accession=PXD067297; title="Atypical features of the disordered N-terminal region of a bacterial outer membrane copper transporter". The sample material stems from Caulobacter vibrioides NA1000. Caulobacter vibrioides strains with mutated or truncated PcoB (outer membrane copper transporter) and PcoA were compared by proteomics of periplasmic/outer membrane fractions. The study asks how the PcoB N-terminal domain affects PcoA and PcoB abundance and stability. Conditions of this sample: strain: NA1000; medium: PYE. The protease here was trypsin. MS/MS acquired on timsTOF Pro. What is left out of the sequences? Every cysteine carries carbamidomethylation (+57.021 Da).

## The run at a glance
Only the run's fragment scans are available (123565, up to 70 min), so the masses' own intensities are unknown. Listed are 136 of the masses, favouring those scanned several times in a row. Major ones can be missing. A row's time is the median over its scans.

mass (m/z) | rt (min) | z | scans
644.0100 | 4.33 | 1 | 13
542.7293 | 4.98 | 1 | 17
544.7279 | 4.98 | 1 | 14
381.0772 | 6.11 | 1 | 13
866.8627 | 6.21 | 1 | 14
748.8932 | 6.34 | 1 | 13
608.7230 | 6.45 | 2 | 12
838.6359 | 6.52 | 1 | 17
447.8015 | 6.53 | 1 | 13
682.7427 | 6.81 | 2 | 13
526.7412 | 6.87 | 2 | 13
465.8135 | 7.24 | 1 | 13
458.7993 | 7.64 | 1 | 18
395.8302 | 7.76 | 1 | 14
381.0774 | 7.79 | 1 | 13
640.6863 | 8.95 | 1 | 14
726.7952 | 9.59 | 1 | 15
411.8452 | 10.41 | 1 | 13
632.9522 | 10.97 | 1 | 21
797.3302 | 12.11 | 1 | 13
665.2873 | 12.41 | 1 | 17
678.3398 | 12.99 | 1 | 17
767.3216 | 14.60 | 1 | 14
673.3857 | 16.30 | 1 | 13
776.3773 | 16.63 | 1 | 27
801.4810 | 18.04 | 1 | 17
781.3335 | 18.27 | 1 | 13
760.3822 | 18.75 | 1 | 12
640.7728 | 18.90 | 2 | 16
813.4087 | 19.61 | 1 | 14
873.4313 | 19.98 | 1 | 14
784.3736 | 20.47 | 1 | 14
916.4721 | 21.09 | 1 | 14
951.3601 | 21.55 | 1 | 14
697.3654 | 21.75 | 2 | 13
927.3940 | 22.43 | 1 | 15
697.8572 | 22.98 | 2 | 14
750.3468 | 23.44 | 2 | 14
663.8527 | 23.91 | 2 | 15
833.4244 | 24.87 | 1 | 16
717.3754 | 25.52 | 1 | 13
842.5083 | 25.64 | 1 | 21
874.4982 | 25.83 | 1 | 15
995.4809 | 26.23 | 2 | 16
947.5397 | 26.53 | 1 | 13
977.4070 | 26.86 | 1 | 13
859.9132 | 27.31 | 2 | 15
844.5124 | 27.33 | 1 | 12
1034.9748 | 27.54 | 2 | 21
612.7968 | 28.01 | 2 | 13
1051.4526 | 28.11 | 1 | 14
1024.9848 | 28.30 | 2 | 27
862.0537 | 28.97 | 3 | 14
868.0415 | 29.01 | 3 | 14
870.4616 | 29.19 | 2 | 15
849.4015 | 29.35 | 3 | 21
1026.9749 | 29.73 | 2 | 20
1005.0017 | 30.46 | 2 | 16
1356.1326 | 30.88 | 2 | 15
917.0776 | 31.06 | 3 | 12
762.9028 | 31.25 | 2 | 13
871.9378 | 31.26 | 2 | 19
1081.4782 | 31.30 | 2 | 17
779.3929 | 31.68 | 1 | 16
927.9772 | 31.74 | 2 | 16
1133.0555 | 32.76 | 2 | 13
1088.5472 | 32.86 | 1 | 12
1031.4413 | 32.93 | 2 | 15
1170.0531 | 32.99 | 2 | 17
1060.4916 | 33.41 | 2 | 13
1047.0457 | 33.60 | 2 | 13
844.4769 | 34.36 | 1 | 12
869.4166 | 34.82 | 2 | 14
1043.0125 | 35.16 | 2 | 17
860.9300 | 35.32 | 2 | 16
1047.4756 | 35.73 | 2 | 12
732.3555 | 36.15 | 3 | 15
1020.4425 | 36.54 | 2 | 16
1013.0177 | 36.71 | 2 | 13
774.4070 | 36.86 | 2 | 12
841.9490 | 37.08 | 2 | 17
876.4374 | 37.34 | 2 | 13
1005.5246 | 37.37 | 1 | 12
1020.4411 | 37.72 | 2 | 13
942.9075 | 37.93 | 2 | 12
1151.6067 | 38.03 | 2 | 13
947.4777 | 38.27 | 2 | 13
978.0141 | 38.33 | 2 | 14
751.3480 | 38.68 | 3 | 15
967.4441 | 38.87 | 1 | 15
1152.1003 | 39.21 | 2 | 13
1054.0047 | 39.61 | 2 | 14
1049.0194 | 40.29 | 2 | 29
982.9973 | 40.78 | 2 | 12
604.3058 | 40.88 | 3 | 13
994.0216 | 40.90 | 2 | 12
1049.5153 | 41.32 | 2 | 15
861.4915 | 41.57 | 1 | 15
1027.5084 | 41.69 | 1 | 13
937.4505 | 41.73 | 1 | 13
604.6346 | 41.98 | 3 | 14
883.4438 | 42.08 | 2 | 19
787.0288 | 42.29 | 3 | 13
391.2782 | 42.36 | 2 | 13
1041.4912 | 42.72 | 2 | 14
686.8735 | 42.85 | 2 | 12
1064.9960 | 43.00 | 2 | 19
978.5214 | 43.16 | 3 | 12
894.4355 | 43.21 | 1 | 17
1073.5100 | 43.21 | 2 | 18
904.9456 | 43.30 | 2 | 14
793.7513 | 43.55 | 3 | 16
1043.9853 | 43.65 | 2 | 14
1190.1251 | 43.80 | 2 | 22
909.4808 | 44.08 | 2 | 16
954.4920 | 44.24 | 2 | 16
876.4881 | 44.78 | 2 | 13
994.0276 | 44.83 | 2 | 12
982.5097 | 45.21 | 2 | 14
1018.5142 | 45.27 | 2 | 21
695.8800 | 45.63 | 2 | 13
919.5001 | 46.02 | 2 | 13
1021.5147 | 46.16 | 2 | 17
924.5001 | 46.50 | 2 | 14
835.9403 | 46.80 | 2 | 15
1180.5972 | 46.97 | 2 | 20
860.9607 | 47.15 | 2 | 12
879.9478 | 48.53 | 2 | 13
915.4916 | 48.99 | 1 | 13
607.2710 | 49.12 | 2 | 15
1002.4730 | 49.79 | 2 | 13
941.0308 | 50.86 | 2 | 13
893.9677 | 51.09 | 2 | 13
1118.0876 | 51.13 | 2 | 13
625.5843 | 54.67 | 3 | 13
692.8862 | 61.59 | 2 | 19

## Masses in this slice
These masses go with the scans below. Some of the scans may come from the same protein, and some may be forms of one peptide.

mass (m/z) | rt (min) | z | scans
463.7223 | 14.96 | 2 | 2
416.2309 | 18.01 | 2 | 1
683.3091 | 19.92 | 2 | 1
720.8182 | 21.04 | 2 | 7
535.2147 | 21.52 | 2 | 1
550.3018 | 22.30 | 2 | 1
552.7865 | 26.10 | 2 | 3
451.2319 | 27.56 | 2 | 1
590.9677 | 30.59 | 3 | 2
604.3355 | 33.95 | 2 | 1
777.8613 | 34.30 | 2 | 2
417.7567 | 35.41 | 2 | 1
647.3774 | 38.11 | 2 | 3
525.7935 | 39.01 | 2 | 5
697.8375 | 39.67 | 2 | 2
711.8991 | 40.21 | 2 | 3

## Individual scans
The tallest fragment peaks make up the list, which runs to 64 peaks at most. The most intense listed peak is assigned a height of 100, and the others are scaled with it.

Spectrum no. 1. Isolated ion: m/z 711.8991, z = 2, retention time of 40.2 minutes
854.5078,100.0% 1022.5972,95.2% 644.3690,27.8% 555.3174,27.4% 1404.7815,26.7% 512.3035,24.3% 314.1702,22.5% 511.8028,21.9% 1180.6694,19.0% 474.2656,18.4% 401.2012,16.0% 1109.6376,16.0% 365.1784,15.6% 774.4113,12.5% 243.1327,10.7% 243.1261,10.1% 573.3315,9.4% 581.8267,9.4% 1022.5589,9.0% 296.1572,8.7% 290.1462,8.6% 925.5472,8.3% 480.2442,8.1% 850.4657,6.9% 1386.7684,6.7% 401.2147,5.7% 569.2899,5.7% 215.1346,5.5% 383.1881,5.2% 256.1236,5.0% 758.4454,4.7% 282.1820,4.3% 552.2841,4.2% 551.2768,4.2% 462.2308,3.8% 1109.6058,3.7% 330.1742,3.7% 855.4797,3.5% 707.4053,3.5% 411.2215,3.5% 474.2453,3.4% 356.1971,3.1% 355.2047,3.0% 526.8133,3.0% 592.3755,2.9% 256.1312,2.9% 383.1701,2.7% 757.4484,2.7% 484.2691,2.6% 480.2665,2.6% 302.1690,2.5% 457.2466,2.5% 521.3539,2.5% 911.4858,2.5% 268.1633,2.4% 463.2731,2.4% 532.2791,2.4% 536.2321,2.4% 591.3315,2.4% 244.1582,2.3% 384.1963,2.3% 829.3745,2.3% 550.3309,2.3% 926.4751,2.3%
Assignment: ELASPAPIAVAIDR - 99%
Protein: Amino acid permease (CCNA_01242, A0A0H3C7N3)
Interpreted peaks: 243.1327 b(2)+ | 282.1820 int(API) | 290.1462 y(2)+ | 296.1572 b(3)-H2O+ | 314.1702 b(3)+ | 383.1881 b(4)-H2O+ | 401.2012 b(4)+ | 457.2466 y(4)-NH3+ | 463.2731 y(9)++ | 474.2656 y(4)+ | 480.2442 b(5)-H2O+ | 511.8028 y(10)++ | 512.3035 y(10)++ isotope | 551.2768 b(6)-H2O+ | 555.3174 y(11)++ | 569.2899 b(6)+ | 573.3315 y(5)+ | 581.8267 y(12)-H2O++ | 644.3690 y(6)+ | 757.4484 y(7)+ | 850.4657 b(9)+ | 854.5078 y(8)+ | 925.5472 y(9)+ | 1022.5972 y(10)+ | 1109.6376 y(11)+ | 1180.6694 y(12)+

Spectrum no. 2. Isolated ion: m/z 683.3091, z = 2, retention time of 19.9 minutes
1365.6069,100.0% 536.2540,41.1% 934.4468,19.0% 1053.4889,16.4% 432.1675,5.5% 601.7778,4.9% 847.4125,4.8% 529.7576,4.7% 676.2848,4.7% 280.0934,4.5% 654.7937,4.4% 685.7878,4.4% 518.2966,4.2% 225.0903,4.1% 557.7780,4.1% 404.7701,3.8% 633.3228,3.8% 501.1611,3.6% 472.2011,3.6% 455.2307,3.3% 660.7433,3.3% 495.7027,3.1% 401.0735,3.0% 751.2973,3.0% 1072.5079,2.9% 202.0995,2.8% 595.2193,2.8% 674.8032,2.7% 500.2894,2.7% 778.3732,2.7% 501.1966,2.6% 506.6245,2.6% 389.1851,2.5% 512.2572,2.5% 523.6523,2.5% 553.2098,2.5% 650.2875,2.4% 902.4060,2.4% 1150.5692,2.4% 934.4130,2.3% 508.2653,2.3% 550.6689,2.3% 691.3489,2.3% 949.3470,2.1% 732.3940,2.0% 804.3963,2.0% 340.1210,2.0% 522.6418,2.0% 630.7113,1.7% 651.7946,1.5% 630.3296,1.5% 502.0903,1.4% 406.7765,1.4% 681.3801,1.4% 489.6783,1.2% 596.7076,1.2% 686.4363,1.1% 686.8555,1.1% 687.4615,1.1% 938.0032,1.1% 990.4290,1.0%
Assignment: YMHSDVDTIER - 99%
Protein: UvrABC system protein B (uvrB, A0A0H3CCA9)
Interpreted peaks: 432.1675 b(3)+ | 500.2894 y(4)-H2O+ | 501.1966 b(4)-H2O+ | 518.2966 y(4)+ | 536.2540 y(9)++ | 601.7778 y(10)++ | 633.3228 y(5)+ | 674.8032 prec-NH3++ | 732.3940 y(6)+ | 847.4125 y(7)+ | 934.4468 y(8)+ | 1053.4889 y(9)-H2O+ | 1365.6069 prec+

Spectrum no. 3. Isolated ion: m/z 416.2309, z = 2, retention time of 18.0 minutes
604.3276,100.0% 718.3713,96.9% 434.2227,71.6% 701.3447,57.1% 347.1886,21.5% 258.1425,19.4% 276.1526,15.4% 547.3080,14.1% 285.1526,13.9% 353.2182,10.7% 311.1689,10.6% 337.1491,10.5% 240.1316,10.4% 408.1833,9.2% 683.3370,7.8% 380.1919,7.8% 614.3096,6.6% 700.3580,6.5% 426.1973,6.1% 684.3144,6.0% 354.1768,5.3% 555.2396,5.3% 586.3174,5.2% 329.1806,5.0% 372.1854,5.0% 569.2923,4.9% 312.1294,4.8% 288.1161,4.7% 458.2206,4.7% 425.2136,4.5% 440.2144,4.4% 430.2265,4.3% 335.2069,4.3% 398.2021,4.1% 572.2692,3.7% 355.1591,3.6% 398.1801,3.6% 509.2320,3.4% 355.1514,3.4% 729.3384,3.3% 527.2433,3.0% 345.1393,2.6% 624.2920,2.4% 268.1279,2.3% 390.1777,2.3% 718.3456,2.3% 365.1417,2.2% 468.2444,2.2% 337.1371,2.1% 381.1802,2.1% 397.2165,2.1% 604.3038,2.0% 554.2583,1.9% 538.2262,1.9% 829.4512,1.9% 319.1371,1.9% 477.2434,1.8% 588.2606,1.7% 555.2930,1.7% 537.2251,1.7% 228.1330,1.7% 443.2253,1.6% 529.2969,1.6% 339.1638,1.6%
Assignment: LNGLSAEK - 99%
Protein: SapC surface layer protein (CCNA_00215, A0A0H3C4Q7)
Interpreted peaks: 228.1330 b(2)+ | 258.1425 y(2)-H2O+ | 268.1279 b(3)-NH3+ | 276.1526 y(2)+ | 285.1526 b(3)+ | 288.1161 int(SAE) | 329.1806 y(3)-H2O+ | 347.1886 y(3)+ | 372.1854 int(NGLS) | 434.2227 y(4)+ | 468.2444 b(5)-NH3+ | 529.2969 y(5)-H2O+ | 547.3080 y(5)+ | 586.3174 y(6)-H2O+ | 604.3276 y(6)+ | 700.3580 y(7)-H2O+ | 701.3447 y(7)-NH3+ | 718.3713 y(7)+

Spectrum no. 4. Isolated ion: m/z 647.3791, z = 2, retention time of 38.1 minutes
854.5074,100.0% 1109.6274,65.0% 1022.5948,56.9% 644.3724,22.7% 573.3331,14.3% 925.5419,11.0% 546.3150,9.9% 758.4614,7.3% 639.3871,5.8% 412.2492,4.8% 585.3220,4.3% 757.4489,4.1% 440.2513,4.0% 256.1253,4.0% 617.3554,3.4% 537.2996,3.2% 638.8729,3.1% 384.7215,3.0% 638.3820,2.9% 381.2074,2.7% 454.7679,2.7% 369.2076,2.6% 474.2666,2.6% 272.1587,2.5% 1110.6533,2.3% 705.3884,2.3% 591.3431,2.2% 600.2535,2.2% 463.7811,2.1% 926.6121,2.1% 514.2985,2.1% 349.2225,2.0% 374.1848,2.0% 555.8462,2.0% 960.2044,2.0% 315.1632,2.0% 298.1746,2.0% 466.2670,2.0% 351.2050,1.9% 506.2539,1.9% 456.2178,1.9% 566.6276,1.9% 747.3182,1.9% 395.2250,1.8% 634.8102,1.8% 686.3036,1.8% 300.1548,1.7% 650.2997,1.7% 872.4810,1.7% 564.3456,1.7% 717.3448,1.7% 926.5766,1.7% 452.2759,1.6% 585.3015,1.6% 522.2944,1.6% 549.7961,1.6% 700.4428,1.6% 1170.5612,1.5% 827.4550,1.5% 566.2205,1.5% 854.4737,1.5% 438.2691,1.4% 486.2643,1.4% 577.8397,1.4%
Relative to scan 1, the neutral mass is about 129.04 Da lighter. Shared peaks include that scan's y(4)+, y(5)+, y(6)+, y(7)+, y(8)+, y(9)+, y(10)+ and y(11)+. Moved by the same mass: that scan's b(4)+ to 272.1587 (b(3)+ here), b(6)+ to 440.2513 (b(5)+ here).
Assignment: LASPAPIAVAIDR - 99%
Protein: Amino acid permease (CCNA_01242, A0A0H3C7N3)
Interpreted peaks: 272.1587 b(3)+ | 300.1548 int(AID) | 351.2050 b(4)-H2O+ | 369.2076 b(4)+ | 440.2513 b(5)+ | 454.7679 y(9)-NH3++ | 474.2666 y(4)+ | 537.2996 b(6)+ | 546.3150 y(11)-H2O++ | 573.3331 y(5)+ | 638.3820 prec-H2O++ | 638.8729 prec-NH3++ | 644.3724 y(6)+ | 757.4489 y(7)+ | 854.5074 y(8)+ | 925.5419 y(9)+ | 1022.5948 y(10)+ | 1109.6274 y(11)+

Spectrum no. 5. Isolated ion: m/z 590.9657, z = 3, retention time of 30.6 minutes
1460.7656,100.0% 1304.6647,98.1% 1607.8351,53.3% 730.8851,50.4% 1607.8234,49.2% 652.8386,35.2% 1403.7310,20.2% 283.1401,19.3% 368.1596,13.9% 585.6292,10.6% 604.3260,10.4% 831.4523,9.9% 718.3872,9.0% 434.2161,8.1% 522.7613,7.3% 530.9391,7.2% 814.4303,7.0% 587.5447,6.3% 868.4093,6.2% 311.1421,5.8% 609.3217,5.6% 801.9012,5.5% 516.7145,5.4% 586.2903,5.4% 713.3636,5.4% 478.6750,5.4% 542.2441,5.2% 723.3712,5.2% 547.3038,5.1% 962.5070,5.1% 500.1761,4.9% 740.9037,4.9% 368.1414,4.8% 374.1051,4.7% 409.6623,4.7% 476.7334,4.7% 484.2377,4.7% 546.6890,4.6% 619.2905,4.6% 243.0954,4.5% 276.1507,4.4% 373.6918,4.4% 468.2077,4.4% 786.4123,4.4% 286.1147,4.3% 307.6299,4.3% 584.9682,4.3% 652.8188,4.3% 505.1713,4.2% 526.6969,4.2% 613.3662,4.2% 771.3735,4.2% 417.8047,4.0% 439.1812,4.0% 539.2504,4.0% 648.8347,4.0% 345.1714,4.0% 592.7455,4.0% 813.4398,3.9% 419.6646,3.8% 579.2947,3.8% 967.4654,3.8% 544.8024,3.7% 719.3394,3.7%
Relative to scan 3, this peptide measures about 939.43 Da heavier. The peaks in common include scan 3's y(2)+, y(4)+, y(5)+, y(6)+ and y(7)+.
Assignment: YFGVSEEKLNGLSAEK - 99%
Protein: SapC surface layer protein (CCNA_00215, A0A0H3C4Q7)
Interpreted peaks: 276.1507 y(2)+ | 283.1401 a(2)+ | 311.1421 b(2)+ | 368.1596 b(3)+ | 434.2161 y(4)+ | 544.8024 y(10)++ | 547.3038 y(5)+ | 584.9682 prec-H2O+++ | 604.3260 y(6)+ | 609.3217 y(11)++ | 652.8386 y(12)++ | 718.3872 y(7)+ | 730.8851 y(14)++ | 813.4398 y(8)-H2O+ | 814.4303 y(8)-NH3+ | 831.4523 y(8)+ | 1304.6647 y(12)+ | 1403.7310 y(13)+ | 1460.7656 y(14)+ | 1607.8234 y(15)+

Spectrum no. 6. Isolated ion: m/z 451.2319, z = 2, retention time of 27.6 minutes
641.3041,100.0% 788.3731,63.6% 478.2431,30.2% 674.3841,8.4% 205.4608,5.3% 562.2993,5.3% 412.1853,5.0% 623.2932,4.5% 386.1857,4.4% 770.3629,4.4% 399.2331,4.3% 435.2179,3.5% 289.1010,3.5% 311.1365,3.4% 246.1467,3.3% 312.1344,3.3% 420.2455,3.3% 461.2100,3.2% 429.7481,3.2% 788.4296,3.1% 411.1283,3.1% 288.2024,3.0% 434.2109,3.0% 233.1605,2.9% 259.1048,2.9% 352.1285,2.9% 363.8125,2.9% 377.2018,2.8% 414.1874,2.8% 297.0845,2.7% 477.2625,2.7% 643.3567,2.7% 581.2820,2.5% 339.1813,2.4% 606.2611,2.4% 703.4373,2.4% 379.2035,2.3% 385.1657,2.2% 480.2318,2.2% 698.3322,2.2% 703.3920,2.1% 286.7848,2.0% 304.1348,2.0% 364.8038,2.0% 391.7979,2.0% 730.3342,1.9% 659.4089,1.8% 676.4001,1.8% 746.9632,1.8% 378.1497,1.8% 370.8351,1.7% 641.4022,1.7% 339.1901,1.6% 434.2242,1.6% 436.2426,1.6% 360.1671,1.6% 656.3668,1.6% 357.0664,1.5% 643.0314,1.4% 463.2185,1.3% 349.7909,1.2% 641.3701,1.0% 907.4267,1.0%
Assignment: IFYTMAR - 98%
Protein: Amino acid permease (CCNA_01242, A0A0H3C7N3)
Interpreted peaks: 233.1605 a(2)+ | 304.1348 int(TMA) | 311.1365 int(FY) | 360.1671 y(3)-NH3+ | 377.2018 y(3)+ | 386.1857 y(6)-NH3++ | 412.1853 int(FYT) | 461.2100 y(4)-NH3+ | 478.2431 y(4)+ | 623.2932 y(5)-H2O+ | 641.3041 y(5)+ | 770.3629 y(6)-H2O+ | 788.3731 y(6)+

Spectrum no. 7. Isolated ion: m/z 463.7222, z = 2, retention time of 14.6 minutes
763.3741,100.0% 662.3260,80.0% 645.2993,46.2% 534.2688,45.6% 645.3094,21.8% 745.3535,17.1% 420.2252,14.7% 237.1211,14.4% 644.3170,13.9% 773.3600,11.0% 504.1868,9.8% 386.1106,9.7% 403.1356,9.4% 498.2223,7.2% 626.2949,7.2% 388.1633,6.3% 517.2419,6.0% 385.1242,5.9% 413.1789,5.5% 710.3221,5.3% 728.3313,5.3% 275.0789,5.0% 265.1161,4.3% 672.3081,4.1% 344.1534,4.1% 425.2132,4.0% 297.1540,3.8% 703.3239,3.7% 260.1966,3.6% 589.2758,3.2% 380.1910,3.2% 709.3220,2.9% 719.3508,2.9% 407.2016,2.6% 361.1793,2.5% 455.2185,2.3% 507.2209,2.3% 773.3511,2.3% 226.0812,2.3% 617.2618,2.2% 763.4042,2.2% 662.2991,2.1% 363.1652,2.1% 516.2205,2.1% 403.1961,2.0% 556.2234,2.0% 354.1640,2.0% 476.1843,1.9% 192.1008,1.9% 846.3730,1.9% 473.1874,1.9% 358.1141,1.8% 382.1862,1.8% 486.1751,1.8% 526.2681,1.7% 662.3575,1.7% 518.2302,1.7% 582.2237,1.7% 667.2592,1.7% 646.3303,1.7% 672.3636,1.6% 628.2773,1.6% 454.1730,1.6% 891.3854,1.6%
Assignment: YTQNCIK - 98%
Protein: SapC surface layer protein (CCNA_00215, A0A0H3C4Q7)
Interpreted peaks: 237.1211 a(2)+ | 260.1966 y(2)+ | 265.1161 b(2)+ | 275.0789 int(NC) | 344.1534 int(TQN) | 382.1862 y(6)++ | 388.1633 int(NCI) | 403.1356 int(QNC) | 403.1961 y(3)-NH3+ | 420.2252 y(3)+ | 504.1868 int(TQNC) | 507.2209 b(4)+ | 516.2205 int(QNCI) | 517.2419 y(4)-NH3+ | 534.2688 y(4)+ | 645.2993 y(5)-NH3+ | 662.3260 y(5)+ | 667.2592 b(5)+ | 745.3535 y(6)-H2O+ | 763.3741 y(6)+

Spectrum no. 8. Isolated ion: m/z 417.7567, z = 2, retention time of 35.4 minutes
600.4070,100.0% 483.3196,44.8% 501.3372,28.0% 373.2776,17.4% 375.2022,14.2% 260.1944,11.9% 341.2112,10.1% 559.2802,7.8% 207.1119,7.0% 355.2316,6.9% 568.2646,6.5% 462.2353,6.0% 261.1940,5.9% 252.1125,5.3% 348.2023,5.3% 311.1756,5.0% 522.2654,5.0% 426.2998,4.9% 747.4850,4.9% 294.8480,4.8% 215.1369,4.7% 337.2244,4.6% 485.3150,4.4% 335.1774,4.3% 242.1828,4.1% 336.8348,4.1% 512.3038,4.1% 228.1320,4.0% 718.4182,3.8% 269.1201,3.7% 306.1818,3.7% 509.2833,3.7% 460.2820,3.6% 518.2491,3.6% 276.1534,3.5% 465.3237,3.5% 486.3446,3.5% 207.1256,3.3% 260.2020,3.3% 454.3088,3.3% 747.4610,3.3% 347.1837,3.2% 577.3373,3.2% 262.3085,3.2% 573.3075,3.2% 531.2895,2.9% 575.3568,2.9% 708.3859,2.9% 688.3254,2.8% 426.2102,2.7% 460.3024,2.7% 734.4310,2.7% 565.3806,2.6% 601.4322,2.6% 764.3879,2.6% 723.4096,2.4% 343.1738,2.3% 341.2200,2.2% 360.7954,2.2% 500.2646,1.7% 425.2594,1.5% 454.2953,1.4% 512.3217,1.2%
Assignment: SFVQILK - 95%
Protein: SapC surface layer protein (CCNA_00215, A0A0H3C4Q7)
Interpreted peaks: 207.1119 a(2)+ | 228.1320 int(VQ) | 260.1944 y(2)+ | 306.1818 a(3)+ | 341.2200 int(VQI) | 355.2316 int(QIL) | 373.2776 y(3)+ | 375.2022 int(FVQ) | 462.2353 b(4)+ | 501.3372 y(4)+ | 600.4070 y(5)+ | 747.4850 y(6)+

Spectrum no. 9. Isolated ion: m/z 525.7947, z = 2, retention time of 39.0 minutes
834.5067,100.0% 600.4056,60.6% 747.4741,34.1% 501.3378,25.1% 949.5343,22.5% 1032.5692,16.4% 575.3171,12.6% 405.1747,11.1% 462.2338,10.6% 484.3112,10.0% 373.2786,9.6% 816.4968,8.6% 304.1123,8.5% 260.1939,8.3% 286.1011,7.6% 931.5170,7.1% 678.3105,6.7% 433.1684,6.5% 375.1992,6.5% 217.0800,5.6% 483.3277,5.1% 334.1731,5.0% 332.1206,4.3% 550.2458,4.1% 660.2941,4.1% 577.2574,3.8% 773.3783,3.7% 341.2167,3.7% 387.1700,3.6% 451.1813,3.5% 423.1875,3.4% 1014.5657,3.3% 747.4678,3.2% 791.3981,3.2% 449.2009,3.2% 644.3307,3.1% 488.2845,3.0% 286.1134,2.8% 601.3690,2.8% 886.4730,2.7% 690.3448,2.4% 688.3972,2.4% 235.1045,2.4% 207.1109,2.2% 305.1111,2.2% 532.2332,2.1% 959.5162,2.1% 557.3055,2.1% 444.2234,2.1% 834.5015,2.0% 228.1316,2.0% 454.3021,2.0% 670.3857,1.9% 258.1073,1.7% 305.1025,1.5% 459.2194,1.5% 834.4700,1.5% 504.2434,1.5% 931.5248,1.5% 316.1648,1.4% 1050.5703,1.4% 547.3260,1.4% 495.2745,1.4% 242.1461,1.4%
Relative to scan 8, the neutral mass is about 216.08 Da heavier. The peaks in common include scan 8's y(2)+, y(3)+, y(4)+, y(5)+ and y(6)+. Moved by the same mass: scan 8's b(4)+ to 678.3105 (b(6)+ here).
Assignment: TDSFVQILK - 99%
Protein: SapC surface layer protein (CCNA_00215, A0A0H3C4Q7)
Interpreted peaks: 217.0800 b(2)+ | 228.1316 int(VQ) | 260.1939 y(2)+ | 286.1011 b(3)-H2O+ | 304.1123 b(3)+ | 316.1648 int(SFV-H2O) | 334.1731 int(SFV) | 341.2167 int(VQI) | 373.2786 y(3)+ | 375.1992 int(FVQ) | 423.1875 a(4)+ | 433.1684 b(4)-H2O+ | 449.2009 int(DSFV) | 451.1813 b(4)+ | 454.3021 int(VQIL) | 462.2338 int(SFVQ) | 483.3277 y(4)-H2O+ | 484.3112 y(4)-NH3+ | 488.2845 int(FVQI) | 501.3378 y(4)+ | 532.2332 b(5)-H2O+ | 550.2458 b(5)+ | 600.4056 y(5)+ | 660.2941 b(6)-H2O+ | 678.3105 b(6)+ | 747.4741 y(6)+ | 773.3783 b(7)-H2O+ | 791.3981 b(7)+ | 816.4968 y(7)-H2O+ | 834.5067 y(7)+ | 886.4730 b(8)-H2O+ | 931.5248 y(8)-H2O+ | 949.5343 y(8)+

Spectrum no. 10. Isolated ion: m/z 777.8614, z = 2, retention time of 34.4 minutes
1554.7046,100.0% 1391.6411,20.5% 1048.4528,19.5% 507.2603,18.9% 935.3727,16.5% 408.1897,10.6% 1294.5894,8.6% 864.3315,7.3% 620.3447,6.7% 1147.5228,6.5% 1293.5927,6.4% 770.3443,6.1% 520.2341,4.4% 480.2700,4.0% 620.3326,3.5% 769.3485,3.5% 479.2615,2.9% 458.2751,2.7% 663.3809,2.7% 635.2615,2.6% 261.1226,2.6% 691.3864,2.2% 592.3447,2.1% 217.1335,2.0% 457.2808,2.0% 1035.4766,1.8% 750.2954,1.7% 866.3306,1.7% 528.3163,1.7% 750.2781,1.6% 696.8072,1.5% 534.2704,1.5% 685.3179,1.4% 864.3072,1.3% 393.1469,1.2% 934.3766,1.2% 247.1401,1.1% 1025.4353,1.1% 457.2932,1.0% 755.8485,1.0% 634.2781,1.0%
Assignment: YPFVLANDDTQ(deam)DR - 95%
Protein: SapC surface layer protein (CCNA_00215, A0A0H3C4Q7)
Interpreted peaks: 261.1226 b(2)+ | 408.1897 b(3)+ | 457.2808 int(PFVL) | 479.2615 a(4)+ | 507.2603 b(4)+ | 520.2341 y(4)+ | 528.3163 int(PFVLA) | 592.3447 a(5)+ | 620.3447 b(5)+ | 635.2615 y(5)+ | 663.3809 a(6)+ | 691.3864 b(6)+ | 750.2954 y(6)+ | 769.3485 prec-NH3++ | 864.3315 y(7)+ | 935.3727 y(8)+ | 1035.4766 b(9)+ | 1048.4528 y(9)+ | 1147.5228 y(10)+ | 1294.5894 y(11)+ | 1391.6411 y(12)+ | 1554.7046 prec+

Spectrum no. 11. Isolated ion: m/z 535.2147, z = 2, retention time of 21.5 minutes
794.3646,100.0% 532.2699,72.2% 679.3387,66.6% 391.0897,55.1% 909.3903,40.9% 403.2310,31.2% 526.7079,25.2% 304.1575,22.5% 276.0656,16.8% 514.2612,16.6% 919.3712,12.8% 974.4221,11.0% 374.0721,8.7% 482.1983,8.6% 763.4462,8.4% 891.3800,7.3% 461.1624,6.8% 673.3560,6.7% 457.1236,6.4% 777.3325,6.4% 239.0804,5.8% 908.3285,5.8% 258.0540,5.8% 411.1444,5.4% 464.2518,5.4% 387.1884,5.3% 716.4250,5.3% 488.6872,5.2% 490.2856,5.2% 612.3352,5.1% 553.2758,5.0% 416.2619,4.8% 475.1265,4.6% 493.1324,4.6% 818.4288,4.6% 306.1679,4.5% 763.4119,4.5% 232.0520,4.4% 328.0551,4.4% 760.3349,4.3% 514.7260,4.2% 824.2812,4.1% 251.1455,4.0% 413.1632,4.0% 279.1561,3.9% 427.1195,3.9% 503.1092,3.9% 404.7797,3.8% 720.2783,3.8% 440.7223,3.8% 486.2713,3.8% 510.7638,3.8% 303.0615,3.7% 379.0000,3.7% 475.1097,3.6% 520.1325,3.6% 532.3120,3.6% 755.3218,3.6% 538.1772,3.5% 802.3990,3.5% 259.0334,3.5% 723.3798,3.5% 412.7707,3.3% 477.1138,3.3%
Assignment: CDDFEVER - 99%
Protein: SapC surface layer protein (CCNA_00215, A0A0H3C4Q7)
Interpreted peaks: 258.0540 b(2)-H2O+ | 276.0656 b(2)+ | 304.1575 y(2)+ | 391.0897 b(3)+ | 403.2310 y(3)+ | 514.2612 y(4)-H2O+ | 532.2699 y(4)+ | 679.3387 y(5)+ | 777.3325 y(6)-NH3+ | 794.3646 y(6)+ | 891.3800 y(7)-H2O+ | 909.3903 y(7)+

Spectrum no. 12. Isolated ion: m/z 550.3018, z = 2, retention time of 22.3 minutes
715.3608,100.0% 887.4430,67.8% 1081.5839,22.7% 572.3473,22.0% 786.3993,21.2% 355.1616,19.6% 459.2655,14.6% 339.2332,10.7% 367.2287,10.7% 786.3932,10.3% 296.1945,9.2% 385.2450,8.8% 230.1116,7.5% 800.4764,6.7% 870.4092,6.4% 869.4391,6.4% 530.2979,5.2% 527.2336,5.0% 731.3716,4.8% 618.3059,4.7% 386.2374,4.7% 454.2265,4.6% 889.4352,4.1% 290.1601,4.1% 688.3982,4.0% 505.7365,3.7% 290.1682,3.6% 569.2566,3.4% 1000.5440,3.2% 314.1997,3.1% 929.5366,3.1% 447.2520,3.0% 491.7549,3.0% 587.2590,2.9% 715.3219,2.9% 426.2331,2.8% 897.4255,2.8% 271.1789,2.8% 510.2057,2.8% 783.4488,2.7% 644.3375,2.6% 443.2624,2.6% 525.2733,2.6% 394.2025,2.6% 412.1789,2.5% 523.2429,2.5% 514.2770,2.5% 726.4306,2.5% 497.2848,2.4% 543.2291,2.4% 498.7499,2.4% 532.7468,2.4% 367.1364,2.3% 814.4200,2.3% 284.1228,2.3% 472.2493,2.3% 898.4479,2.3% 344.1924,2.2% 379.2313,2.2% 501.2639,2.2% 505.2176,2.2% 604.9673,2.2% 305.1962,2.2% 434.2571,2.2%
Assignment: VLTAPGEAVDK - 99%
Protein: UvrABC system protein B (uvrB, A0A0H3CCA9)
Interpreted peaks: 284.1228 int(PGE) | 296.1945 b(3)-H2O+ | 355.1616 int(APGE) | 367.2287 b(4)-H2O+ | 385.2450 b(4)+ | 454.2265 int(PGEAV) | 491.7549 y(10)-H2O++ | 569.2566 int(PGEAVD) | 618.3059 y(6)+ | 715.3608 y(7)+ | 786.3993 y(8)+ | 869.4391 y(9)-H2O+ | 870.4092 y(9)-NH3+ | 887.4430 y(9)+ | 1000.5440 y(10)+

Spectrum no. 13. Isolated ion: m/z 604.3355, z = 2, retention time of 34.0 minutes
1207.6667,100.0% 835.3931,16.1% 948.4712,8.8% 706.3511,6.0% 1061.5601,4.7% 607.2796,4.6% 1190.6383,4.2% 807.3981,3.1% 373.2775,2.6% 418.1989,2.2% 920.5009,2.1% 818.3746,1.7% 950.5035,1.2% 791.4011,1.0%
Compared with scan 9, the neutral mass is about 157.08 Da heavier. The peaks in common include scan 9's y(3)+. Shifted by that mass: scan 9's b(6)+ to 835.3931 (b(7)+ here), b(7)+ to 948.4712 (b(8)+ here).
Assignment: RTDSFVQ(deam)ILK - 99%
Protein: SapC surface layer protein (CCNA_00215, A0A0H3C4Q7)
Interpreted peaks: 373.2775 y(3)+ | 418.1989 b(7)++ | 607.2796 b(5)+ | 706.3511 b(6)+ | 807.3981 a(7)+ | 818.3746 b(7)-NH3+ | 835.3931 b(7)+ | 948.4712 b(8)+ | 950.5035 y(8)+ | 1061.5601 b(9)+ | 1207.6667 prec+

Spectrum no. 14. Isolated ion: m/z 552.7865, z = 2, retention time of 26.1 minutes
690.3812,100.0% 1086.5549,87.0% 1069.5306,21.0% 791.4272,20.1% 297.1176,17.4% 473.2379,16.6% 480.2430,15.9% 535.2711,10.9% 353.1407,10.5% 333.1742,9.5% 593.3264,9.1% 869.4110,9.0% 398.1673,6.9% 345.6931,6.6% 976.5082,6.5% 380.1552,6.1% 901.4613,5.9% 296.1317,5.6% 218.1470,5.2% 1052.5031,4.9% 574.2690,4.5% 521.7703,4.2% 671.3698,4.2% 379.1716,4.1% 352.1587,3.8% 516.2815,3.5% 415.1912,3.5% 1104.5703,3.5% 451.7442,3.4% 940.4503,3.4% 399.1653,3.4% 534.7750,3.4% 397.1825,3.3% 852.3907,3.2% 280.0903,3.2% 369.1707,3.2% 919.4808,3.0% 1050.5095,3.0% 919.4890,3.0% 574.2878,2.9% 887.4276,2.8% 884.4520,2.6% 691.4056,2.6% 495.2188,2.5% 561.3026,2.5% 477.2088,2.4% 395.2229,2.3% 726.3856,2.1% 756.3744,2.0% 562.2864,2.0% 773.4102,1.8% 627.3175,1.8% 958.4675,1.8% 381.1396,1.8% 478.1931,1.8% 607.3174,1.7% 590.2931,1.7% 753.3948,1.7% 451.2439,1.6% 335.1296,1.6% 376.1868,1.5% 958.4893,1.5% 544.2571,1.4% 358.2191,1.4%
Assignment: QGQTPLFDAK - 99%
Protein: SapC surface layer protein (CCNA_00215, A0A0H3C4Q7)
Interpreted peaks: 218.1470 y(2)+ | 296.1317 b(3)-H2O+ | 297.1176 b(3)-NH3+ | 333.1742 y(3)+ | 345.6931 y(6)++ | 376.1868 int(LFD) | 397.1825 b(4)-H2O+ | 398.1673 b(4)-NH3+ | 415.1912 b(4)+ | 451.2439 y(8)-H2O++ | 473.2379 int(PLFD) | 480.2430 y(4)+ | 495.2188 b(5)-NH3+ | 593.3264 y(5)+ | 607.3174 b(6)-H2O+ | 690.3812 y(6)+ | 773.4102 y(7)-H2O+ | 791.4272 y(7)+ | 869.4110 b(8)-H2O+ | 887.4276 b(8)+ | 901.4613 y(8)-H2O+ | 919.4890 y(8)+ | 940.4503 b(9)-H2O+ | 958.4675 b(9)+ | 958.4893 y(9)-H2O+ | 976.5082 y(9)+ | 1104.5703 prec+

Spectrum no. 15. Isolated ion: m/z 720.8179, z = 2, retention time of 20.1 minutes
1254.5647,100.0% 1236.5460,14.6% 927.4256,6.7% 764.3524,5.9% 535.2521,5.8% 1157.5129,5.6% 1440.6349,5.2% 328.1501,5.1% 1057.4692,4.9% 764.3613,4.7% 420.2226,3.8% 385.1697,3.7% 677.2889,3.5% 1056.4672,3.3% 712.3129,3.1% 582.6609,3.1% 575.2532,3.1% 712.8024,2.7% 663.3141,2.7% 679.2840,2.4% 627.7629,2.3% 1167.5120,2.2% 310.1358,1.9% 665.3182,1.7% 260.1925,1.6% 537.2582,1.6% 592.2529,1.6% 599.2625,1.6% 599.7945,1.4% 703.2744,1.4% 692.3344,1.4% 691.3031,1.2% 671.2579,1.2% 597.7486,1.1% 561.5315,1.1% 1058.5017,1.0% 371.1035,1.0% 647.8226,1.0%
Assignment: GEPTEYTQN(deam)CIK - 95%
Protein: SapC surface layer protein (CCNA_00215, A0A0H3C4Q7)
Interpreted peaks: 260.1925 y(2)+ | 328.1501 int(EPT) | 385.1697 b(4)+ | 420.2226 y(3)+ | 535.2521 y(4)+ | 663.3141 y(5)+ | 677.2889 b(6)+ | 712.3129 prec-NH3++ | 764.3613 y(6)+ | 927.4256 y(7)+ | 1056.4672 y(8)+ | 1157.5129 y(9)+ | 1236.5460 y(10)-H2O+ | 1254.5647 y(10)+ | 1440.6349 prec+

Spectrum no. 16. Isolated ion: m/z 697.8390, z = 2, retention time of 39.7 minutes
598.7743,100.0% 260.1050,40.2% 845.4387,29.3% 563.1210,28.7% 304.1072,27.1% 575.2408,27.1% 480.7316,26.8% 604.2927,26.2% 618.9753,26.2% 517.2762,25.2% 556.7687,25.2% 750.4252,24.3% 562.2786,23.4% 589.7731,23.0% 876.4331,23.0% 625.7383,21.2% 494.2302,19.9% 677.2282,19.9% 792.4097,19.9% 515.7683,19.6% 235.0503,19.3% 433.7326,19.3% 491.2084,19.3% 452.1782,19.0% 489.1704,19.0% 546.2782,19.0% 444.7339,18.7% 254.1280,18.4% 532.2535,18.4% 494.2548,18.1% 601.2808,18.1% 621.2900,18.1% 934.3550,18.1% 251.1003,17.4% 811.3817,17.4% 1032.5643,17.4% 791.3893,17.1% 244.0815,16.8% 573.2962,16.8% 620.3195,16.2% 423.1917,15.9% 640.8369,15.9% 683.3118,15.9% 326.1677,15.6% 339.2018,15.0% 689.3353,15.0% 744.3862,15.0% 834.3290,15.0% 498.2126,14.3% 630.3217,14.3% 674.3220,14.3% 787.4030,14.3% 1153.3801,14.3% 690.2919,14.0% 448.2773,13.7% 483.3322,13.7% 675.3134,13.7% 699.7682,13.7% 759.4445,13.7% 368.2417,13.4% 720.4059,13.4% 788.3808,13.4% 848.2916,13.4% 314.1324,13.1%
Compared with scan 9, the neutral mass is about 344.09 Da heavier. The peaks in common include scan 9's b(7)+. Shifted by that mass: scan 9's y(2)+ to 604.2927 (y(5)+ here), y(4)+ to 845.4387 (y(7)+ here).
Assignment: TDSFVQILKDND - 55%
Protein: SapC surface layer protein (CCNA_00215, A0A0H3C4Q7), if the peptide is right
Interpreted peaks: 491.2084 y(4)+ | 604.2927 y(5)+ | 689.3353 prec-NH3++ | 791.3893 b(7)+ | 845.4387 y(7)+ | 1032.5643 b(9)+

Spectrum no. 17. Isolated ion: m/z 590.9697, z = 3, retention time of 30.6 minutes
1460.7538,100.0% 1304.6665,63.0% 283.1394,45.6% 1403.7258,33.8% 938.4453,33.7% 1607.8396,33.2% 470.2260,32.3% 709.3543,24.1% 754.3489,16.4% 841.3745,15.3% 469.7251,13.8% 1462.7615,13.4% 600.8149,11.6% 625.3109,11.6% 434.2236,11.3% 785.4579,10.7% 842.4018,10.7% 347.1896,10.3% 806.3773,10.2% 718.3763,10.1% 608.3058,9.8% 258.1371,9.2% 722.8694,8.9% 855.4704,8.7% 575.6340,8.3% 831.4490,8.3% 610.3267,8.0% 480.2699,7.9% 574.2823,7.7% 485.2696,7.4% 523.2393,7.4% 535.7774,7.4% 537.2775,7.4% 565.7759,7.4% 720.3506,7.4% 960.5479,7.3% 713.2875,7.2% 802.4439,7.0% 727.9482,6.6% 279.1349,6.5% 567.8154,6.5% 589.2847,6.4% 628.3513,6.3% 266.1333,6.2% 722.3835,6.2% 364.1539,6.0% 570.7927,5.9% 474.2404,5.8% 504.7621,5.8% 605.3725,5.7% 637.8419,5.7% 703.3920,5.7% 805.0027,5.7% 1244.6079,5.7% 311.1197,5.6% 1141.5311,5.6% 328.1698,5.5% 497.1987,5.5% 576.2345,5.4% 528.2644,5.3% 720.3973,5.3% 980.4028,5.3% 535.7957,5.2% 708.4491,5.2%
Same precursor as scan 5 and at about the same time. The peaks in common include scan 5's y(4)+, y(7)+, y(8)+, y(12)+, y(13)+, y(14)+ and y(15)+.
Assignment: YFGVSEEKLNGLSAEK - 99%
Protein: SapC surface layer protein (CCNA_00215, A0A0H3C4Q7)
Interpreted peaks: 283.1394 a(2)+ | 347.1896 y(3)+ | 434.2236 y(4)+ | 485.2696 int(EKLN) | 535.7957 y(10)-H2O++ | 600.8149 y(11)-NH3++ | 718.3763 y(7)+ | 722.3835 y(14)-NH3++ | 831.4490 y(8)+ | 1304.6665 y(12)+ | 1403.7258 y(13)+ | 1460.7538 y(14)+ | 1607.8396 y(15)+

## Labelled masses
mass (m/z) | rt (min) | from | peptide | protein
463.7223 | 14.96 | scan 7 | YTQNCIK | SapC surface layer protein (A0A0H3C4Q7)
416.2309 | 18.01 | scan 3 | LNGLSAEK | SapC surface layer protein (A0A0H3C4Q7)
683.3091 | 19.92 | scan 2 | YMHSDVDTIER | uvrB
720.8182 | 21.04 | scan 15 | GEPTEYTQN(deam)CIK | SapC surface layer protein (A0A0H3C4Q7)
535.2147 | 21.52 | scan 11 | CDDFEVER | SapC surface layer protein (A0A0H3C4Q7)
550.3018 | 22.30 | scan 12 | VLTAPGEAVDK | uvrB
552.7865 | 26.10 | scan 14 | QGQTPLFDAK | SapC surface layer protein (A0A0H3C4Q7)
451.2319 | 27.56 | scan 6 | IFYTMAR | Amino acid permease (A0A0H3C7N3)
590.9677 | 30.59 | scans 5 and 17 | YFGVSEEKLNGLSAEK | SapC surface layer protein (A0A0H3C4Q7)
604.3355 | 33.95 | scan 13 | RTDSFVQ(deam)ILK | SapC surface layer protein (A0A0H3C4Q7)
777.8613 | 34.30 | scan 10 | YPFVLANDDTQ(deam)DR | SapC surface layer protein (A0A0H3C4Q7)
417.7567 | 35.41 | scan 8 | SFVQILK | SapC surface layer protein (A0A0H3C4Q7)
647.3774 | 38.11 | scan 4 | LASPAPIAVAIDR | Amino acid permease (A0A0H3C7N3)
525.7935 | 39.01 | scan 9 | TDSFVQILK | SapC surface layer protein (A0A0H3C4Q7)
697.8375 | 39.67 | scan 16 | TDSFVQILKDND (uncertain) | SapC surface layer protein (A0A0H3C4Q7), if the peptide is right
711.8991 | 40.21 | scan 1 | ELASPAPIAVAIDR | Amino acid permease (A0A0H3C7N3)

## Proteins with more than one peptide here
- Scans 1, 4 and 6: 3 peptides of Amino acid permease (CCNA_01242, A0A0H3C7N3). These scans cover residues 312-325 and 372-378 of its 531 residues.
- Scans 2 and 12: 2 peptides of UvrABC system protein B (uvrB, A0A0H3CCA9). These scans cover residues 521-531 and 716-726 of its 749 residues.
- Scans 3, 5, 7, 8, 9, 10, 11, 13, 14, 15 and 17: 10 peptides of SapC surface layer protein (CCNA_00215, A0A0H3C4Q7). These scans cover residues 107-119, 134-155, 157-164, 166-175 and 206-221 of its 262 residues. Scan 16 may belong here too.